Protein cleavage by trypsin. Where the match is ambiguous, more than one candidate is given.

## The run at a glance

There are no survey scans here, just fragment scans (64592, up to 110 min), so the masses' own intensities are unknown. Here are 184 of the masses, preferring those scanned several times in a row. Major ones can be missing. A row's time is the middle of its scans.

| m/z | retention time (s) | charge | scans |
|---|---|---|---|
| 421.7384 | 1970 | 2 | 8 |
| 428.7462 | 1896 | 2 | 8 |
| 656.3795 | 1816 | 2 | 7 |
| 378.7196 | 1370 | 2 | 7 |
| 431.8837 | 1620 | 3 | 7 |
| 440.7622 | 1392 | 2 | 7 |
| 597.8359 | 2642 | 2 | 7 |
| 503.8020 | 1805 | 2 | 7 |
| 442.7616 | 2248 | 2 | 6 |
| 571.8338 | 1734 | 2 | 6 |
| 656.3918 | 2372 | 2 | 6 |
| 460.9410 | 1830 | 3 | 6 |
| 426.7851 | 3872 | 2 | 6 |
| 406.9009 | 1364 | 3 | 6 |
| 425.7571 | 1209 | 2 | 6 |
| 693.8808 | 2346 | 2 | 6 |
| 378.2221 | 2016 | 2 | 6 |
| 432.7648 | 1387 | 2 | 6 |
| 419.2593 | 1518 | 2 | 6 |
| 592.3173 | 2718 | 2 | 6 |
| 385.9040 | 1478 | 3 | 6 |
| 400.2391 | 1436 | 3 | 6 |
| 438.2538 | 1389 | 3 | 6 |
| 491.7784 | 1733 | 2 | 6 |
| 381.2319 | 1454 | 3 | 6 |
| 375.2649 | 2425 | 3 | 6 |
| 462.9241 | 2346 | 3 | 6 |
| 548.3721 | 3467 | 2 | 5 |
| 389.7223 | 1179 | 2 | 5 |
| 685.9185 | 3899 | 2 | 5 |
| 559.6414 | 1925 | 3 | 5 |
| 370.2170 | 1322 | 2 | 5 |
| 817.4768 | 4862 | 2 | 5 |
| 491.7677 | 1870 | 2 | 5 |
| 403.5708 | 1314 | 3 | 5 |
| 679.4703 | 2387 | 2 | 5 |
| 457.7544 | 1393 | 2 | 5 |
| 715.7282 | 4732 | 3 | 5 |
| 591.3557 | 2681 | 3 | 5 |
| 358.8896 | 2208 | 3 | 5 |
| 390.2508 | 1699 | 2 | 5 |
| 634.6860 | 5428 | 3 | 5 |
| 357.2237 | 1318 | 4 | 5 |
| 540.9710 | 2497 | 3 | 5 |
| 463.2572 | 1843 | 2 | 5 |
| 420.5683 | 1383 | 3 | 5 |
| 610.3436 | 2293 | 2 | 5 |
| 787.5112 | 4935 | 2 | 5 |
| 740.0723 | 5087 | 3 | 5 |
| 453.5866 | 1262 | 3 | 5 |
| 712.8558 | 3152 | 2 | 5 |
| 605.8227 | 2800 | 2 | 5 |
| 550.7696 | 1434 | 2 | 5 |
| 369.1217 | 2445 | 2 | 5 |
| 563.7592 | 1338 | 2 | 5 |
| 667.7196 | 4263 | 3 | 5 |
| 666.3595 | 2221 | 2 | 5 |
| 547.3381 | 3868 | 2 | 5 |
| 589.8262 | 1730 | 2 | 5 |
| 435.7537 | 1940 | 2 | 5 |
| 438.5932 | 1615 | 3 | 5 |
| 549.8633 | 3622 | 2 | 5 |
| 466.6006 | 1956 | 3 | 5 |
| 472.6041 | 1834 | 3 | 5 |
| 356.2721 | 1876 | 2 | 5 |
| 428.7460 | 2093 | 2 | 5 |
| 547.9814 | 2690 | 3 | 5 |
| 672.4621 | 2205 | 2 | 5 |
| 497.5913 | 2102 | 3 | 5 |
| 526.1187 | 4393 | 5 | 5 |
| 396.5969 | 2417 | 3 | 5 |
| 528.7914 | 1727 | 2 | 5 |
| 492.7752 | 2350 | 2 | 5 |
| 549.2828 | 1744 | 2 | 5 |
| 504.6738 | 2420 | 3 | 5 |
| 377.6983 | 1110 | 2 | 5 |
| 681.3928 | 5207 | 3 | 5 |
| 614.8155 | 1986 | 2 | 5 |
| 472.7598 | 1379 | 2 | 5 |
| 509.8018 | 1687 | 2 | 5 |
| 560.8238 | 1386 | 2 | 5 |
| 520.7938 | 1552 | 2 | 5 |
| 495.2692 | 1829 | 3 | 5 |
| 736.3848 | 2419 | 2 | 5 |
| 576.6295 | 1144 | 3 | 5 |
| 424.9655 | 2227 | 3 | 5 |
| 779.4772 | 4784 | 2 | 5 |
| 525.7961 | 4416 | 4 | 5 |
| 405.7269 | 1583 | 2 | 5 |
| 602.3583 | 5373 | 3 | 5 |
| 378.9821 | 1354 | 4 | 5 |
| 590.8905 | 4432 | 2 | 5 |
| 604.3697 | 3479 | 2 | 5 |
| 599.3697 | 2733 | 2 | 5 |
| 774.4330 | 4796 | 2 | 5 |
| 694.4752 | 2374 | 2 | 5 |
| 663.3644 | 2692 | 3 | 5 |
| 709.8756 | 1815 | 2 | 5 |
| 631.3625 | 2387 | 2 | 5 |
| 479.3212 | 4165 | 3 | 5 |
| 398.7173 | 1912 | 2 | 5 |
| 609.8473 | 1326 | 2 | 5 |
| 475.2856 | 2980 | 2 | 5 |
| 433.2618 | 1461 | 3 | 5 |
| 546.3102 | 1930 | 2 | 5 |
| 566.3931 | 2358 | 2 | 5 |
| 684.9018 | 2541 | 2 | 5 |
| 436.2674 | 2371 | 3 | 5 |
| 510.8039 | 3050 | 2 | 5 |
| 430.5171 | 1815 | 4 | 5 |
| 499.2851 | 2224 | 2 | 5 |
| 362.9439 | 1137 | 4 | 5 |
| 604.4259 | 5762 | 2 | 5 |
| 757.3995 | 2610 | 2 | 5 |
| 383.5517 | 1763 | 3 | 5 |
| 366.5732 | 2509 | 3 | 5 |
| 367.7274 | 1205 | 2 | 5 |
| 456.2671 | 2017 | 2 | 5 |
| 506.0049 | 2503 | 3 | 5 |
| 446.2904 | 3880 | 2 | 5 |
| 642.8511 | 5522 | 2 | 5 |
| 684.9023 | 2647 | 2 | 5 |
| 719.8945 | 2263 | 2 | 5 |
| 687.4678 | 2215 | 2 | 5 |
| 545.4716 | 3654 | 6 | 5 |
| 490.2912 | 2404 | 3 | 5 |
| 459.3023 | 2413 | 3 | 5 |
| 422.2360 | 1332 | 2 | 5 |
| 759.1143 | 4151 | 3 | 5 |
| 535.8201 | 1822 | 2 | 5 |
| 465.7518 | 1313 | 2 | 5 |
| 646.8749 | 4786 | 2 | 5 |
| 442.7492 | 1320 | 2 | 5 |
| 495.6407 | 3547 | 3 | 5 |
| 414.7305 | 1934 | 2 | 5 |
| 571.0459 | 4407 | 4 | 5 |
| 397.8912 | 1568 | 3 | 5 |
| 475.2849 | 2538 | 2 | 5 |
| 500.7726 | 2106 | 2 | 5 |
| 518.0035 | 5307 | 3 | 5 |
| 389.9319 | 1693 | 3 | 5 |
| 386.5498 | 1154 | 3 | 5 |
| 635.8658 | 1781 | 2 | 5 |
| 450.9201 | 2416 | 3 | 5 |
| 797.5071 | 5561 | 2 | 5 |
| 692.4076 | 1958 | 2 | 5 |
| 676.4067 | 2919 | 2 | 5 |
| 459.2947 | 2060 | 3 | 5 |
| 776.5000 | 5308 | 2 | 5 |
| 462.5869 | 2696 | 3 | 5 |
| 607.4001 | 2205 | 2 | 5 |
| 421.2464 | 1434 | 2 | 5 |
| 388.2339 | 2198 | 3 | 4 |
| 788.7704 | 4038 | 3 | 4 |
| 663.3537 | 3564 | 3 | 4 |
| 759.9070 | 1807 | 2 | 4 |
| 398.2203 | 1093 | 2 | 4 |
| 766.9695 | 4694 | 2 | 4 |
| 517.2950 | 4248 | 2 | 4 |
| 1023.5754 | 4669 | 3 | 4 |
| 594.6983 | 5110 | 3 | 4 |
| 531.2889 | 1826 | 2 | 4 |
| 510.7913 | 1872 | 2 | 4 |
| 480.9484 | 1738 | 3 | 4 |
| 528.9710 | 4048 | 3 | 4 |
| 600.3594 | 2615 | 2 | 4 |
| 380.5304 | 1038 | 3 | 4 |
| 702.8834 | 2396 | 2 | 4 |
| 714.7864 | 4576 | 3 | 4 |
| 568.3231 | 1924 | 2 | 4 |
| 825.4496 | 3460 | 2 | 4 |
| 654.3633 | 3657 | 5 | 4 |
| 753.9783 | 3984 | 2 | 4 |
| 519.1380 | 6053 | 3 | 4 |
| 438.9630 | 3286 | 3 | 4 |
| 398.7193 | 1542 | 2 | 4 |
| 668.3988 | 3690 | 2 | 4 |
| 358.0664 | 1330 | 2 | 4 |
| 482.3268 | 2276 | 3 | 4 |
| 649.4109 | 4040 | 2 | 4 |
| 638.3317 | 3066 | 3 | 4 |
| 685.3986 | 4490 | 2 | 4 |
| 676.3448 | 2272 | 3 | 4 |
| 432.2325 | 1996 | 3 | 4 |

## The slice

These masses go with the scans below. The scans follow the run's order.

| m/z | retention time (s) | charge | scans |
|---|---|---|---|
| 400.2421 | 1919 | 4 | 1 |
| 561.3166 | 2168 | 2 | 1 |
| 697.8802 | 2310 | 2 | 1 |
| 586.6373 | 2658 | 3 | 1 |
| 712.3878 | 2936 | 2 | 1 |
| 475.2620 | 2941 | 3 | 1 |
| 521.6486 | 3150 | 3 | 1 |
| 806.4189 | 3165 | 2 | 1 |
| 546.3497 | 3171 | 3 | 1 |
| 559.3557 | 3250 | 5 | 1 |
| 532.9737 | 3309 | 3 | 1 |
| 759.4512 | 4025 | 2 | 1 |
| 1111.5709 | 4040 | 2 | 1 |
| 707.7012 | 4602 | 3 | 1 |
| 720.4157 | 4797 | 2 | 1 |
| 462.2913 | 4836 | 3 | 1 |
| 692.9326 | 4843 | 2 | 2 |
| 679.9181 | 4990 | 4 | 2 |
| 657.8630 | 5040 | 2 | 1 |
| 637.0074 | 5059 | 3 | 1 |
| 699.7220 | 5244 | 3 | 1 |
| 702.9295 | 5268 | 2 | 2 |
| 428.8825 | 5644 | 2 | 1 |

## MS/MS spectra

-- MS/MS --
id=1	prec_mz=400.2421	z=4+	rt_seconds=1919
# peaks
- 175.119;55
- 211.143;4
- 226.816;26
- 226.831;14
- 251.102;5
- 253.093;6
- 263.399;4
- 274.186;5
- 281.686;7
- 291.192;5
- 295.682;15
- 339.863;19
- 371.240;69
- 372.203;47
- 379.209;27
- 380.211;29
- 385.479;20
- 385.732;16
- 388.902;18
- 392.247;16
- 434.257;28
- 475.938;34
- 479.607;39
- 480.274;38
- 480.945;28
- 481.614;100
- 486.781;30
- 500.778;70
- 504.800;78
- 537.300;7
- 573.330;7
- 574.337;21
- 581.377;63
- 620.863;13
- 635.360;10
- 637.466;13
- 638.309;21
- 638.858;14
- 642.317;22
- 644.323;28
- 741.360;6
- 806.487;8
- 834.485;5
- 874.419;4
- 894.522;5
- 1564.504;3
Suggested sequence: (tmtpro)-ERPSSRPLPVR
Confidence in the match: 90%
Matched peaks: y1 at 175.12; int PL at 211.14; y2 at 274.19; y5^2 at 291.19; b2^2 at 295.68; b6^3 at 339.86; y3 at 371.24; b4-NH3^2 at 379.21; y10^3 at 388.90; b1 at 434.26; b6-NH3^2 at 500.78; y9^2 at 504.80; b2-NH3 at 573.33; y10-NH3^2 at 574.34; y5 at 581.38; y8-NH3 at 894.52

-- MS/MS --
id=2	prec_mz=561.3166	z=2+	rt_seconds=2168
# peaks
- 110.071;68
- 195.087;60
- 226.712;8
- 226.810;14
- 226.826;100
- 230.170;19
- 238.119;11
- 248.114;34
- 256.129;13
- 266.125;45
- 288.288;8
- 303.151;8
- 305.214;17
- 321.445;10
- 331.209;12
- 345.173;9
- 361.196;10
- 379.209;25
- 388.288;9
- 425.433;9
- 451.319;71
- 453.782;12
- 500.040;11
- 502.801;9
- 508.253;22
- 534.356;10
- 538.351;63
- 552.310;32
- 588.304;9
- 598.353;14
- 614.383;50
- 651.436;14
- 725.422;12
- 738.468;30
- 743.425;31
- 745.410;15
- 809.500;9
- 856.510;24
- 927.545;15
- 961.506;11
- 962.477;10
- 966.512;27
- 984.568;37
Suggested sequence: HGALEYK(tmtpro)
Confidence in the match: 99%
Matched peaks: immonium H at 110.07; b2 at 195.09; b3-H2O at 248.11; b3 at 266.13; intact tag at 305.21; b4-H2O at 361.20; b4 at 379.21; y1 at 451.32; b5 at 508.25; prec-H2O^2 at 552.31; y2 at 614.38; y3 at 743.43; y4 at 856.51; y5 at 927.55; y6 at 984.57

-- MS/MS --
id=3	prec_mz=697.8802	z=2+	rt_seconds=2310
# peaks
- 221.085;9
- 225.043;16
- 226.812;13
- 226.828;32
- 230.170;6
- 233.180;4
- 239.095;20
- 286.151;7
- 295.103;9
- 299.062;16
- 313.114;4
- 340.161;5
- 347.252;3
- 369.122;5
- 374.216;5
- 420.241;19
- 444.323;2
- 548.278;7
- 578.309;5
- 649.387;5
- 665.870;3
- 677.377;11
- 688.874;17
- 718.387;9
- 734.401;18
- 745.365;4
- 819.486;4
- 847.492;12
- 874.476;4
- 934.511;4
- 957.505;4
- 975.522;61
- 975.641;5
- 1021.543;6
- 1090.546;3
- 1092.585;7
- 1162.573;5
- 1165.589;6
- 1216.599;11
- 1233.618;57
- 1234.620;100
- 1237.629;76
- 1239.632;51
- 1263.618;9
Suggested sequence: (tmtpro)-DTGVGISSAQR
Confidence in the match: 99%
Matched peaks: y2-NH3 at 286.15; y3 at 374.22; b1 at 420.24; y5 at 548.28; b3 at 578.31; a4 at 649.39; b4 at 677.38; prec-H2O^2 at 688.87; y7 at 718.39; b5 at 734.40; a6 at 819.49; b6 at 847.49; y9 at 874.48; b7 at 934.51; y10-H2O at 957.51; y10 at 975.52; b8 at 1021.54; b9 at 1092.59

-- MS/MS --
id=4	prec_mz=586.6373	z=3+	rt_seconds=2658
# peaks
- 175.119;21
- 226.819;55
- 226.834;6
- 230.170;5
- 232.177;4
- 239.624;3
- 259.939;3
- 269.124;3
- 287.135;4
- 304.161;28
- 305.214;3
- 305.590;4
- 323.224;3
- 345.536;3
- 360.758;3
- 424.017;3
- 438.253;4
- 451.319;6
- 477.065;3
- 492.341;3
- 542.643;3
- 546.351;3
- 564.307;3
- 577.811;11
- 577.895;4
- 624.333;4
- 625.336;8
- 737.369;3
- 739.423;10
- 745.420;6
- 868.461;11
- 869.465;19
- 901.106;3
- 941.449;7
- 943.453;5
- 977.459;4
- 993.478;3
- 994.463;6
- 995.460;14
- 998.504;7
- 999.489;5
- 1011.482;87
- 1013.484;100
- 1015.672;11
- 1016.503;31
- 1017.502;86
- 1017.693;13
Suggested sequence: no reliable match

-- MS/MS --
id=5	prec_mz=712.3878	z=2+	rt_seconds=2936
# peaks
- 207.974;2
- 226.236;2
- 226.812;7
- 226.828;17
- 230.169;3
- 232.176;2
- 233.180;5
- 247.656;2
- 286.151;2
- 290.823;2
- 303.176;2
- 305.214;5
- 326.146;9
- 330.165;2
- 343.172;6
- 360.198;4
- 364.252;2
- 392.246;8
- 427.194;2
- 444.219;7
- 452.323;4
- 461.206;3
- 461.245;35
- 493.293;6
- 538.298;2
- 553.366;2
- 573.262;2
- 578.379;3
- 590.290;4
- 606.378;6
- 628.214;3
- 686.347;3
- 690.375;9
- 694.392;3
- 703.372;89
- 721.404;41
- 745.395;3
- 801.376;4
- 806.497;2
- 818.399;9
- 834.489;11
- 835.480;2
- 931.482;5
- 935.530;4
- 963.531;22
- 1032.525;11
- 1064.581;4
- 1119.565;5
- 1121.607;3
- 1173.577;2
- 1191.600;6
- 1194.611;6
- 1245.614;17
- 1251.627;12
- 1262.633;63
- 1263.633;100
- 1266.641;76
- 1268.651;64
Suggested sequence: (tmtpro)-STLDLETGQR
Confidence in the match: 99%
Matched peaks: y2-NH3 at 286.15; y2 at 303.18; intact tag at 305.21; int TLD at 330.17; y3-NH3 at 343.17; y3 at 360.20; a1 at 364.25; b1 at 392.25; y4-NH3 at 444.22; y4 at 461.25; b2 at 493.29; y5-NH3 at 573.26; a3 at 578.38; y5 at 590.29; b3 at 606.38; y6-NH3 at 686.35; y6 at 703.37; b4 at 721.40; y7-NH3 at 801.38; a5 at 806.50; y7 at 818.40; b5 at 834.49; y8 at 931.48; a6 at 935.53; b6 at 963.53; y9 at 1032.53; b7 at 1064.58; b8 at 1121.61

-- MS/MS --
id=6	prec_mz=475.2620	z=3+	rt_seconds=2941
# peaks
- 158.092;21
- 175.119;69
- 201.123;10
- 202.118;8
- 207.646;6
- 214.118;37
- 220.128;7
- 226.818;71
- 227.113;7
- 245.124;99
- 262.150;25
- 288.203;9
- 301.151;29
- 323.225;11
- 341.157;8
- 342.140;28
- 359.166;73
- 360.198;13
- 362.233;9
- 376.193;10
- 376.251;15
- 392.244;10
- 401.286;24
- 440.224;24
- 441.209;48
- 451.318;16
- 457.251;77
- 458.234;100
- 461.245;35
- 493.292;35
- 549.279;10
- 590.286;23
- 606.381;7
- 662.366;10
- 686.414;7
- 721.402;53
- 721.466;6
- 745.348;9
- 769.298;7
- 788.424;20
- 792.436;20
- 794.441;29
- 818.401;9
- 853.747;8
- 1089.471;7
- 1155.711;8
The same neutral mass as scan 5, in a different charge state and at about the same time. The peaks in common include that scan's b1, b2, b3, b4, y3, y4, y5 and y7.
Suggested sequence: (tmtpro)-STLDLETGQR
Confidence in the match: 99%
Matched peaks: y1-NH3 at 158.09; y1 at 175.12; y3 at 360.20; b1 at 392.24; y4 at 461.25; b2 at 493.29; y5 at 590.29; b3 at 606.38; b4 at 721.40; y7 at 818.40

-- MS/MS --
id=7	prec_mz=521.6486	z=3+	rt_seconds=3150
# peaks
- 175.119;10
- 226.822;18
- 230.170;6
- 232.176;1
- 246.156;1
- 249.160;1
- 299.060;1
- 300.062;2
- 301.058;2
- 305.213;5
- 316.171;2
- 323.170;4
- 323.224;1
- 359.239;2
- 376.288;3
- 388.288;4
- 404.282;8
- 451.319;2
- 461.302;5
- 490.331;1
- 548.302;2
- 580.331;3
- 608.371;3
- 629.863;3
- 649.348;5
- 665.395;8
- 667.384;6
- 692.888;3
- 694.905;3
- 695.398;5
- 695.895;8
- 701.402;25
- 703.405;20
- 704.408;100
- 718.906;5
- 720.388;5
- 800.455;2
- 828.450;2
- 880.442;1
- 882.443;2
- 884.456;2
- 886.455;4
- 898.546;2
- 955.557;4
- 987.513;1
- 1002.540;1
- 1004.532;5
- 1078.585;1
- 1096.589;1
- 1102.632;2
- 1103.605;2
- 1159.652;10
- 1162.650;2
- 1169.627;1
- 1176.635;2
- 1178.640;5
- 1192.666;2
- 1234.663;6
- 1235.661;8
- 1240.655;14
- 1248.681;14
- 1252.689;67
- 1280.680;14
Suggested sequence: (tmtpro)-VGFGYGK(tmtpro)AR
Confidence in the match: 90%
Matched peaks: y1 at 175.12; y2 at 246.16; intact tag at 305.21; a1 at 376.29; b1 at 404.28; b2 at 461.30; y8^2 at 580.33; b3 at 608.37; b4 at 665.40; b8^2 at 694.91; a5 at 800.46; b5 at 828.45; y5 at 898.55; y6 at 955.56; y7 at 1102.63; y8 at 1159.65

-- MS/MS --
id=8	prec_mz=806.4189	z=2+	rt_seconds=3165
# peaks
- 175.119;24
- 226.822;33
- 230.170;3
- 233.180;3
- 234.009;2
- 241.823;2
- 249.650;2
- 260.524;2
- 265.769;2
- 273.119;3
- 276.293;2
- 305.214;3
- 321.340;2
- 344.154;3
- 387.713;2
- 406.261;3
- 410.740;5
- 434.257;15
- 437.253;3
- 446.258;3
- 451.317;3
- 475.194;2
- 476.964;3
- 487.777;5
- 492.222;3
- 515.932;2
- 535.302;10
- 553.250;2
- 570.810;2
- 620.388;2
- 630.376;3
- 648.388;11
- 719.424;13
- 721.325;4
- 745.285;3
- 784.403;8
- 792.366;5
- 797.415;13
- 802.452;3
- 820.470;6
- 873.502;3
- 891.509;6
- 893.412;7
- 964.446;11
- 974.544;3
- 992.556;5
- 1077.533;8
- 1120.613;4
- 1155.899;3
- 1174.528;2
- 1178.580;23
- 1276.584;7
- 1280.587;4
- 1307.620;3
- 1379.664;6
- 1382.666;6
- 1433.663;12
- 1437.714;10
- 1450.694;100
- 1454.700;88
Suggested sequence: (tmtpro)-ETIATATQMADR
Confidence in the match: 99%
Matched peaks: y1 at 175.12; y2-NH3 at 273.12; intact tag at 305.21; y3-NH3 at 344.15; a1 at 406.26; b1 at 434.26; y4-NH3 at 475.19; y4 at 492.22; b2 at 535.30; a3 at 620.39; b3-H2O at 630.38; b3 at 648.39; b4 at 719.42; y6 at 721.33; y7 at 792.37; prec-H2O^2 at 797.42; b5 at 820.47; b6-H2O at 873.50; b6 at 891.51; y8 at 893.41; y9 at 964.45; b7-H2O at 974.54; b7 at 992.56; y10 at 1077.53; b8 at 1120.61; y11 at 1178.58; b11 at 1437.71

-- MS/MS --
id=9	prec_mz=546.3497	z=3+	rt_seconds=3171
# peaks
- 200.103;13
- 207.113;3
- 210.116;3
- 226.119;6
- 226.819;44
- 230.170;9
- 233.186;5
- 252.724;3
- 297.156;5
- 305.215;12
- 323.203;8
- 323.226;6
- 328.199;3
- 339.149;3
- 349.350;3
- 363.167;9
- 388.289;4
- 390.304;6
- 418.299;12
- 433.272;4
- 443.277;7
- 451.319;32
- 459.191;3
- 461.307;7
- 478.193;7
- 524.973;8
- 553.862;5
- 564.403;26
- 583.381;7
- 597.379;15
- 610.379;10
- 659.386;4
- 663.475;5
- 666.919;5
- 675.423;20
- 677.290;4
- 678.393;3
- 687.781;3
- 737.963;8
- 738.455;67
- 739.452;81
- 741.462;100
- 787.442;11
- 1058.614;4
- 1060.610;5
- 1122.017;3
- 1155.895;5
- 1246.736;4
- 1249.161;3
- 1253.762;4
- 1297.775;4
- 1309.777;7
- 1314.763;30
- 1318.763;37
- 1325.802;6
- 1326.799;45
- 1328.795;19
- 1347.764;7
Suggested sequence: (tmtpro)-IK(tmtpro)GAAGSVGLR
Confidence in the match: 90%
Matched peaks: intact tag at 305.22; y3-NH3 at 328.20; a1 at 390.30; b1 at 418.30; b6^2 at 553.86; b7^2 at 597.38; y10^2 at 610.38; y7 at 659.39; b9-NH3^2 at 666.92; b9^2 at 675.42; y9 at 787.44

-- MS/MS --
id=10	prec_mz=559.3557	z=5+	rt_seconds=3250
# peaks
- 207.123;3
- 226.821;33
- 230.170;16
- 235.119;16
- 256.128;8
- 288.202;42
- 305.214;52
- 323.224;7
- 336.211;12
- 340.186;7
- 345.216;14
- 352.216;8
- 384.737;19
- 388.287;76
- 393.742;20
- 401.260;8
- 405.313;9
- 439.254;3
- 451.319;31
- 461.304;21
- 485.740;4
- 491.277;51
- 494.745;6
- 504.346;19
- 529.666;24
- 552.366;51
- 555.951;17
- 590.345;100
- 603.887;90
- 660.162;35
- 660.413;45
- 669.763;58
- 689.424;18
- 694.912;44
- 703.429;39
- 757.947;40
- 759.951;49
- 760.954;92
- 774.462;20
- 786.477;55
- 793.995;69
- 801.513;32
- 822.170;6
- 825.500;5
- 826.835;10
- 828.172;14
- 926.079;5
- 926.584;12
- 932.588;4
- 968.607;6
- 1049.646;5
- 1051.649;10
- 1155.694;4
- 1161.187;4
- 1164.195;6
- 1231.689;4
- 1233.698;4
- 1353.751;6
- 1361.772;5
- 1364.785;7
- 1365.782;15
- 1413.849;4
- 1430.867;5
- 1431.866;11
Suggested sequence: (tmtpro)-GQ(deam)VLAK(tmtpro)PGTIK(tmtpro)PHTK(tmtpro)
Confidence in the match: 98%
Matched peaks: int PH-CO at 207.12; int PH at 235.12; int PGT at 256.13; intact tag at 305.21; y3-H2O^2 at 336.21; y3^2 at 345.22; y4-H2O^2 at 384.74; y4^2 at 393.74; y1 at 451.32; b2 at 491.28; int AK(tmtpro) at 504.35; y9^3 at 529.67; y2 at 552.37; prec-NH3^5 at 555.95; b3 at 590.35; b6^2 at 603.89; b11^3 at 669.76; y3 at 689.42; b4 at 703.43; b5 at 774.46; y4 at 786.48; y9^2 at 794.00; int PGTIK(tmtpro) at 801.51

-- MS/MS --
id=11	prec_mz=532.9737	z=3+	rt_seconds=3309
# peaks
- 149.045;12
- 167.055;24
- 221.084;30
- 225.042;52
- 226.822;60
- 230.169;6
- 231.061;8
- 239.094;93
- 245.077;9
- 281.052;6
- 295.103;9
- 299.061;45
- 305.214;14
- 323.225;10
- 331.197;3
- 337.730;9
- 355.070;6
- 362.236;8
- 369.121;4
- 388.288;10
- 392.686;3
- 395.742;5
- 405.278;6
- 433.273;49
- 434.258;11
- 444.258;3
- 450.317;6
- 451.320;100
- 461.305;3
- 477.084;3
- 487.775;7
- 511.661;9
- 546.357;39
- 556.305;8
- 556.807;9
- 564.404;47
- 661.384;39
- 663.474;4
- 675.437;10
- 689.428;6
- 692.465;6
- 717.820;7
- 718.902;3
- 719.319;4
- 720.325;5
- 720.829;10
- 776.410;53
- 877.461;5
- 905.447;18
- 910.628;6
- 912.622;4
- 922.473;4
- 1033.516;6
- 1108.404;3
Suggested sequence: (tmtpro)-GALDDEQLK(tmtpro)
Confidence in the match: 99%
Matched peaks: int DD at 231.06; int DE at 245.08; intact tag at 305.21; b1 at 362.24; a2 at 405.28; b2 at 433.27; y1 at 451.32; b3 at 546.36; y2 at 564.40; b4 at 661.38; y3-NH3 at 675.44; y3 at 692.47; b5 at 776.41; a6 at 877.46; b6 at 905.45; b7 at 1033.52

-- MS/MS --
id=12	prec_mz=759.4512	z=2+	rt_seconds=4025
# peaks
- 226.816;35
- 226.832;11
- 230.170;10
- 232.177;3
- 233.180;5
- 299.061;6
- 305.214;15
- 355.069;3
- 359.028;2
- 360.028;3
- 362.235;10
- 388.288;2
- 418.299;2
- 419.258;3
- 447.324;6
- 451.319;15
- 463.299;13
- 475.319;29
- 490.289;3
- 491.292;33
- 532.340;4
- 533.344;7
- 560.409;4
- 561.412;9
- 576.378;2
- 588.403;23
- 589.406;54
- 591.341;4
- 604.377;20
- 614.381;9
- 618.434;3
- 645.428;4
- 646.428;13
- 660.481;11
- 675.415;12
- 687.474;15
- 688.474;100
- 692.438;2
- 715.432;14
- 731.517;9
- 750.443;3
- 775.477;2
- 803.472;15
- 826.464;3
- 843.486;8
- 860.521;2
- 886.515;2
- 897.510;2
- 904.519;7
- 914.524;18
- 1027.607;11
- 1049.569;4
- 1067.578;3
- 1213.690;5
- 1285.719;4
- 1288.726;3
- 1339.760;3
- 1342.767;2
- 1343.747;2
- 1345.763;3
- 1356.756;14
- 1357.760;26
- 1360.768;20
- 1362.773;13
Suggested sequence: (tmtpro)-WIAQTYK(tmtpro)
Confidence in the match: 99%
Matched peaks: intact tag at 305.21; y1 at 451.32; a1 at 463.30; b1 at 491.29; a2 at 576.38; b2 at 604.38; y2 at 614.38; b3 at 675.42; y3 at 715.43; prec-H2O^2 at 750.44; a4 at 775.48; b4 at 803.47; y4-NH3 at 826.46; y4 at 843.49; b5-H2O at 886.52; b5 at 904.52; y5 at 914.52; y6 at 1027.61; b6-H2O at 1049.57; b6 at 1067.58

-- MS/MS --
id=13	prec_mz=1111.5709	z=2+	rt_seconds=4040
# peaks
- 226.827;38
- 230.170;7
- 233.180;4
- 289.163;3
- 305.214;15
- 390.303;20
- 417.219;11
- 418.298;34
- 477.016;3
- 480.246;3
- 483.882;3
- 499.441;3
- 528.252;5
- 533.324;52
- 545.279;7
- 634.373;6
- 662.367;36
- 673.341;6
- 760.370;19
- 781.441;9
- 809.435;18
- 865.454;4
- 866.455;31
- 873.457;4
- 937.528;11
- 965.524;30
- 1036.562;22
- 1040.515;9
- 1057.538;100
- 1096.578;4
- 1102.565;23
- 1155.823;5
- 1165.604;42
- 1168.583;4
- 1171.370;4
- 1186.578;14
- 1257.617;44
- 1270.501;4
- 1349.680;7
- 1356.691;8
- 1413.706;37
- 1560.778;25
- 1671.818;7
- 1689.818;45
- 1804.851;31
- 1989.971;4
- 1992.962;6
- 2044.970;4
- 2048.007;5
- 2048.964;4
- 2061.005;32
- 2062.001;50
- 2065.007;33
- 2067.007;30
Suggested sequence: (tmtpro)-IDEFGVAEPSISQQGANR
Confidence in the match: 99%
Matched peaks: y2 at 289.16; intact tag at 305.21; a1 at 390.30; y4 at 417.22; b1 at 418.30; y5-NH3 at 528.25; b2 at 533.32; y5 at 545.28; a3 at 634.37; b3 at 662.37; y6 at 673.34; y7 at 760.37; a4 at 781.44; b4 at 809.44; b5 at 866.46; y8 at 873.46; a6 at 937.53; b6 at 965.52; b7 at 1036.56; y10-NH3 at 1040.52; y10 at 1057.54; prec-H2O^2 at 1102.57; b8 at 1165.60; y11 at 1186.58; y12 at 1257.62; b10 at 1349.68; y13 at 1356.69; y14 at 1413.71; y15 at 1560.78; y16-H2O at 1671.82; y16 at 1689.82; y17 at 1804.85; b17 at 2048.01

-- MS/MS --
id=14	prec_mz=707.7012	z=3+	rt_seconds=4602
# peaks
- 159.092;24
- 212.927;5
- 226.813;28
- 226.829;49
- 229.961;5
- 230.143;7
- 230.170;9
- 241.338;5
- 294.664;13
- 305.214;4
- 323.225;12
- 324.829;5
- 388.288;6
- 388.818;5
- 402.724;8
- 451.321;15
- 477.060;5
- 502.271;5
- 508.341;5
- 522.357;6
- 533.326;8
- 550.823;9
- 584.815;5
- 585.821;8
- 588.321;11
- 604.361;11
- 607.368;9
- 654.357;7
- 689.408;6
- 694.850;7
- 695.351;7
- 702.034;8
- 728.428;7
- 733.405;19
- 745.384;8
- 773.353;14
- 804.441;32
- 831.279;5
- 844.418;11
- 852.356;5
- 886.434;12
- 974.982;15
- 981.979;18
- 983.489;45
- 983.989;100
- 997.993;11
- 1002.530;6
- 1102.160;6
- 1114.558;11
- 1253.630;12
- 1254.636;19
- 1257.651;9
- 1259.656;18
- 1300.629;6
Suggested sequence: (tmtpro)-EVAEAWEVLSDEQRR
Confidence in the match: 99%
Matched peaks: immonium W at 159.09; y3^2 at 230.14; y4^2 at 294.66; intact tag at 305.21; b2 at 533.33; y4 at 588.32; b3 at 604.36; y11^2 at 694.85; y11^2 iso1 at 695.35; b4 at 733.41; y6-NH3 at 773.35; b5 at 804.44; y14^2 at 844.42; y7-NH3 at 886.43; y8 at 1002.53; y9-NH3 at 1114.56; y10-NH3 at 1300.63

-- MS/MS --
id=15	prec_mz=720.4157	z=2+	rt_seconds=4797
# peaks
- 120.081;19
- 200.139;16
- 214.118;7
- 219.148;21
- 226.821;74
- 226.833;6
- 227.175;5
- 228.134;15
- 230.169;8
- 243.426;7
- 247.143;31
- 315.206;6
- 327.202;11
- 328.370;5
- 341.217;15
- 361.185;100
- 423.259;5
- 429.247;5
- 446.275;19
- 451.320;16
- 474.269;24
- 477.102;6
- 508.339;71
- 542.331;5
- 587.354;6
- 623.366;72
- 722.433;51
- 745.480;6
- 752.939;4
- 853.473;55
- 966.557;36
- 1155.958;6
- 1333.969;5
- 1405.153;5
Suggested sequence: FVNILMVDGK(tmtpro)
Confidence in the match: 99%
Matched peaks: immonium F at 120.08; int NI-CO at 200.14; int VN at 214.12; a2 at 219.15; int IL at 227.18; int NI at 228.13; b2 at 247.14; int VNI at 327.20; int NIL at 341.22; b3 at 361.19; a4 at 446.28; y1 at 451.32; b4 at 474.27; y2 at 508.34; b5 at 587.35; y3 at 623.37; y4 at 722.43; y5 at 853.47; y6 at 966.56

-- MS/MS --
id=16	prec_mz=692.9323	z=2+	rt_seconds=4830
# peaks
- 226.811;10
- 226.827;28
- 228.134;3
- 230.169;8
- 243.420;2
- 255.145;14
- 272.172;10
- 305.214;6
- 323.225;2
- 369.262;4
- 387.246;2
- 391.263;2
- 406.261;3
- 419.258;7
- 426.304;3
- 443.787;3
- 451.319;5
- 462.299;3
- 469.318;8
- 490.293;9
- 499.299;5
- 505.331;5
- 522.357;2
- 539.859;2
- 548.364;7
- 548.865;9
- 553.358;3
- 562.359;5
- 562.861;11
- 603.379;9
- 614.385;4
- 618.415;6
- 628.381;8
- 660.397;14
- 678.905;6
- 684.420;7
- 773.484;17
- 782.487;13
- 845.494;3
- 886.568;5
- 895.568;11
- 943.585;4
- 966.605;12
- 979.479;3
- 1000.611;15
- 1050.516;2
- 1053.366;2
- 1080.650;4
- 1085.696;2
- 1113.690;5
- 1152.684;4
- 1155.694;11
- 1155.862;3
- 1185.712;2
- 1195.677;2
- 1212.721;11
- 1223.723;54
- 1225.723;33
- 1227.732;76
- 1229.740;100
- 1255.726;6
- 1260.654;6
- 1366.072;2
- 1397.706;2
Suggested sequence: (tmtpro)-NALGILGGIPR
Confidence in the match: 99%
Matched peaks: int LGG at 228.13; y2-NH3 at 255.15; y2 at 272.17; intact tag at 305.21; a1 at 391.26; b1 at 419.26; a2 at 462.30; b2 at 490.29; y5 at 499.30; b3 at 603.38; b4 at 660.40; prec-NH3^2 at 684.42; b5 at 773.48; y8 at 782.49; b6 at 886.57; y9 at 895.57; b7 at 943.59; y10 at 966.61; b8 at 1000.61; a9 at 1085.70; b9 at 1113.69

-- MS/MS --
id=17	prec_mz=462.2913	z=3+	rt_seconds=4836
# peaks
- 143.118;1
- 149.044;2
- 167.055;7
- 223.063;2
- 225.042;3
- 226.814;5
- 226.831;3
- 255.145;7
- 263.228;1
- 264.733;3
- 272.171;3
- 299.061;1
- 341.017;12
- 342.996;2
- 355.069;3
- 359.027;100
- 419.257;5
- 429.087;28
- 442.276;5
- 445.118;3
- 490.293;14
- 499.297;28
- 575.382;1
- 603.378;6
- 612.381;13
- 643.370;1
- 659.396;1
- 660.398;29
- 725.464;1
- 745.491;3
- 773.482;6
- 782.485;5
The same neutral mass as scan 16, at another charge and at about the same time. The peaks in common include scan 16's b1, b2, b3, b4, b5, y2, y5 and y8.
Suggested sequence: (tmtpro)-NALGILGGIPR
Confidence in the match: 99%
Matched peaks: y2-NH3 at 255.15; y2 at 272.17; b1 at 419.26; y4 at 442.28; b2 at 490.29; y5 at 499.30; a3 at 575.38; b3 at 603.38; y6 at 612.38; b4-NH3 at 643.37; b4 at 660.40; y7 at 725.46; a5 at 745.49; b5 at 773.48; y8 at 782.49

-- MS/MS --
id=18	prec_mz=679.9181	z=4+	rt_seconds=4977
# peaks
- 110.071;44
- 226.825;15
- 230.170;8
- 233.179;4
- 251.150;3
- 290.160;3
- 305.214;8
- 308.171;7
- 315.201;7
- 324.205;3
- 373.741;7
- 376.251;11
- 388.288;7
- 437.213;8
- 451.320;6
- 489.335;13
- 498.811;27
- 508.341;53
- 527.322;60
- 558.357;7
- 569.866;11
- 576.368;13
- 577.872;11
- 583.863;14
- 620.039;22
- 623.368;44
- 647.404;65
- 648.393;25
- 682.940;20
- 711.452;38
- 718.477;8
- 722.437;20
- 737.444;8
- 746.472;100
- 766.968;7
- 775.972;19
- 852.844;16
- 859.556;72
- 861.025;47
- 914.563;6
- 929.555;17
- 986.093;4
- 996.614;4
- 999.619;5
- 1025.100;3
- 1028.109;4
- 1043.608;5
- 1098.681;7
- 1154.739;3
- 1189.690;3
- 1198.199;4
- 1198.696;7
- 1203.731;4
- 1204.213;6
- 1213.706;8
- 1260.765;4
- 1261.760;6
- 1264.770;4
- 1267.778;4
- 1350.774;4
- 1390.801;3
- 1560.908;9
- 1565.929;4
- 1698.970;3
Suggested sequence: (tmtpro)-AISAVIHGLEGPIK(tmtpro)VN(deam)GK(tmtpro)
Confidence in the match: 99%
Matched peaks: immonium H at 110.07; int IH at 251.15; intact tag at 305.21; int IHG at 308.17; b1 at 376.25; int HGLE at 437.21; y1 at 451.32; b2 at 489.34; b7^2 at 498.81; y2 at 508.34; b8^2 at 527.32; b3-H2O at 558.36; b3 at 576.37; y5^2 at 577.87; b9^2 at 583.86; y12^3 at 620.04; y3 at 623.37; b4 at 647.40; y7^2 at 682.94; y8^2 at 711.45; a5 at 718.48; y4 at 722.44; b5 at 746.47; y9-H2O^2 at 766.97; y9^2 at 775.97; b6 at 859.56; y11^2 at 861.03; int PIK(tmtpro)VN(deam)G at 914.56; y12^2 at 929.56; y13^2 at 986.09; b7 at 996.61; y5 at 1154.74

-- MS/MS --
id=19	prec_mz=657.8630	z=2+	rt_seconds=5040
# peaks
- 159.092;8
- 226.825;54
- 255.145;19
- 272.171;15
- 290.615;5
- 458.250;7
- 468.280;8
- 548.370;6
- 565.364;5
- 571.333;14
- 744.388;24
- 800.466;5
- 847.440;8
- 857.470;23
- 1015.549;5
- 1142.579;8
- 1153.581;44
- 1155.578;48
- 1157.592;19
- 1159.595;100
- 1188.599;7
Suggested sequence: (tmtpro)-YFELWPR
Confidence in the match: 98%
Matched peaks: immonium W at 159.09; y2-NH3 at 255.15; y2 at 272.17; y3 at 458.25; b1 at 468.28; y4 at 571.33; b3 at 744.39; y6 at 847.44; b4 at 857.47

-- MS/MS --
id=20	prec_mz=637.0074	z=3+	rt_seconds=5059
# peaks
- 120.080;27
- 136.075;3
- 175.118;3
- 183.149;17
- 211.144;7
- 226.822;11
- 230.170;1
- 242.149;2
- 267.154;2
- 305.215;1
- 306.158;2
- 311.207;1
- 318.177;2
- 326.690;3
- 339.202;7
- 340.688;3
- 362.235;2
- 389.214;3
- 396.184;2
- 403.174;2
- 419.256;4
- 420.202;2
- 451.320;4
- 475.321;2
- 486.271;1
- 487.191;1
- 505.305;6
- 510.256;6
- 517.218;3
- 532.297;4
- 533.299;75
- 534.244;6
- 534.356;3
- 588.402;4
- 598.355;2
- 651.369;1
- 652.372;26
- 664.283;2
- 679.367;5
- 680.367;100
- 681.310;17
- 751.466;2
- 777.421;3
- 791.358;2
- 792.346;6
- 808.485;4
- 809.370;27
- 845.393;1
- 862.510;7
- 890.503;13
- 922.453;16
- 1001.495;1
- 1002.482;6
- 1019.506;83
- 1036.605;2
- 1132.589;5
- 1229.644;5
Suggested sequence: (tmtpro)-GGNFPLPLQFNNMR
Confidence in the match: 99%
Matched peaks: immonium F at 120.08; y1 at 175.12; int PL-CO at 183.15; int PL at 211.14; int LQ at 242.15; intact tag at 305.22; y2 at 306.16; int PLQ at 339.20; b1 at 362.24; int LQF at 389.21; y3-NH3 at 403.17; b2 at 419.26; y3 at 420.20; int PLQF at 486.27; a3 at 505.31; y8^2 at 510.26; y4-NH3 at 517.22; b3 at 533.30; y4 at 534.24; a4 at 652.37; y5-NH3 at 664.28; b4 at 680.37; y5 at 681.31; b5 at 777.42; y6-NH3 at 792.35; y6 at 809.37; a6 at 862.51; b6 at 890.50; y7 at 922.45; y8-NH3 at 1002.48; y8 at 1019.51; y9 at 1132.59; y10 at 1229.64

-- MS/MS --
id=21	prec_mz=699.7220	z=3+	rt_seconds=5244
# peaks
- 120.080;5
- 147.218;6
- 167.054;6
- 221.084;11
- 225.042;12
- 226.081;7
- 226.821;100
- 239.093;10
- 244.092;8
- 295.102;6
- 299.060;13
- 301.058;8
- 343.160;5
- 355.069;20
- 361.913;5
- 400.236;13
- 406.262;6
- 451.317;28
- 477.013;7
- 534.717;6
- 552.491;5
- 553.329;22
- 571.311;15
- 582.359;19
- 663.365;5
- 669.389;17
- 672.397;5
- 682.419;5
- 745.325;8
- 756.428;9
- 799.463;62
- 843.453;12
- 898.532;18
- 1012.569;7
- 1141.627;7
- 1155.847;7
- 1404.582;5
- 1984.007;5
Suggested sequence: (tmtpro)-TFFVVNELSSSMK(tmtpro)
Confidence in the match: 99%
Matched peaks: immonium F at 120.08; int NE-H2O at 226.08; int NE at 244.09; int VNE at 343.16; b1 at 406.26; y1 at 451.32; b2 at 553.33; y2 at 582.36; y3 at 669.39; a3 at 672.40; y4 at 756.43; b4 at 799.46; y5 at 843.45; b5 at 898.53; b6 at 1012.57; b7 at 1141.63

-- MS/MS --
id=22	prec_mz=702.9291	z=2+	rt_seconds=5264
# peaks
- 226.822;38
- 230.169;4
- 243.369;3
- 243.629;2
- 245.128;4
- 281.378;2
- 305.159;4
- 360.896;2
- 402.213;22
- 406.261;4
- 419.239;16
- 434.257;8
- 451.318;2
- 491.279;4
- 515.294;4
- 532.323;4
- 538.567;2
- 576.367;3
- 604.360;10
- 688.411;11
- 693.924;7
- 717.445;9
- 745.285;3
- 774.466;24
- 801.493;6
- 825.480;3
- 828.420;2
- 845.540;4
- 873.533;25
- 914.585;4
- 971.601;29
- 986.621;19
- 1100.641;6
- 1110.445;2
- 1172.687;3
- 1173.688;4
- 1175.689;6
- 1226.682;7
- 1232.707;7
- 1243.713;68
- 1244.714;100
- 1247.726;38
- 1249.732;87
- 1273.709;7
Suggested sequence: (tmtpro)-EGLLGVIPFR
Confidence in the match: 99%
Matched peaks: y2-NH3 at 305.16; y3-NH3 at 402.21; a1 at 406.26; y3 at 419.24; b1 at 434.26; b2 at 491.28; y4-NH3 at 515.29; y4 at 532.32; a3 at 576.37; b3 at 604.36; y6 at 688.41; prec-H2O^2 at 693.92; b4 at 717.45; b5 at 774.47; y7 at 801.49; a6 at 845.54; b6 at 873.53; y8 at 914.59; y9 at 971.60; b7 at 986.62

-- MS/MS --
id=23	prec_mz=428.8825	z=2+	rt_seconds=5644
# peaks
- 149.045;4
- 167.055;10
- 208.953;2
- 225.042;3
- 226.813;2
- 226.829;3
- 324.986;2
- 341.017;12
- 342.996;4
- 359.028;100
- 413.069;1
Suggested sequence: no peptide assigned

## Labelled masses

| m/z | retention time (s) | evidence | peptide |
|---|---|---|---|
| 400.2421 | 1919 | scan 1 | (tmtpro)-ERPSSRPLPVR |
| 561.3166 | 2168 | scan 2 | HGALEYK(tmtpro) |
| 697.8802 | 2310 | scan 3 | (tmtpro)-DTGVGISSAQR |
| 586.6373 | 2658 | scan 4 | unlabelled |
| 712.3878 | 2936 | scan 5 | (tmtpro)-STLDLETGQR |
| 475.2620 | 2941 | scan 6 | (tmtpro)-STLDLETGQR |
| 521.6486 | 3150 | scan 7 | (tmtpro)-VGFGYGK(tmtpro)AR |
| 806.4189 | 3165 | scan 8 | (tmtpro)-ETIATATQMADR |
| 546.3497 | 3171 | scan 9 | (tmtpro)-IK(tmtpro)GAAGSVGLR |
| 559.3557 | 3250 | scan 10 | (tmtpro)-GQ(deam)VLAK(tmtpro)PGTIK(tmtpro)PHTK(tmtpro) |
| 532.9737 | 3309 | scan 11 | (tmtpro)-GALDDEQLK(tmtpro) |
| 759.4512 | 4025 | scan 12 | (tmtpro)-WIAQTYK(tmtpro) |
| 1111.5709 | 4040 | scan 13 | (tmtpro)-IDEFGVAEPSISQQGANR |
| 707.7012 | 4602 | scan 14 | (tmtpro)-EVAEAWEVLSDEQRR |
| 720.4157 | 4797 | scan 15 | FVNILMVDGK(tmtpro) |
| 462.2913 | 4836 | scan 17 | (tmtpro)-NALGILGGIPR |
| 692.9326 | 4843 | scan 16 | (tmtpro)-NALGILGGIPR |
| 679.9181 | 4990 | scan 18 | (tmtpro)-AISAVIHGLEGPIK(tmtpro)VN(deam)GK(tmtpro) |
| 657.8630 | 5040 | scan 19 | (tmtpro)-YFELWPR |
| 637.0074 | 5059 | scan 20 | (tmtpro)-GGNFPLPLQFNNMR |
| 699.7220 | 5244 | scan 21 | (tmtpro)-TFFVVNELSSSMK(tmtpro) |
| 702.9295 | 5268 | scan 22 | (tmtpro)-EGLLGVIPFR |
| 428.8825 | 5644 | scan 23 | unlabelled |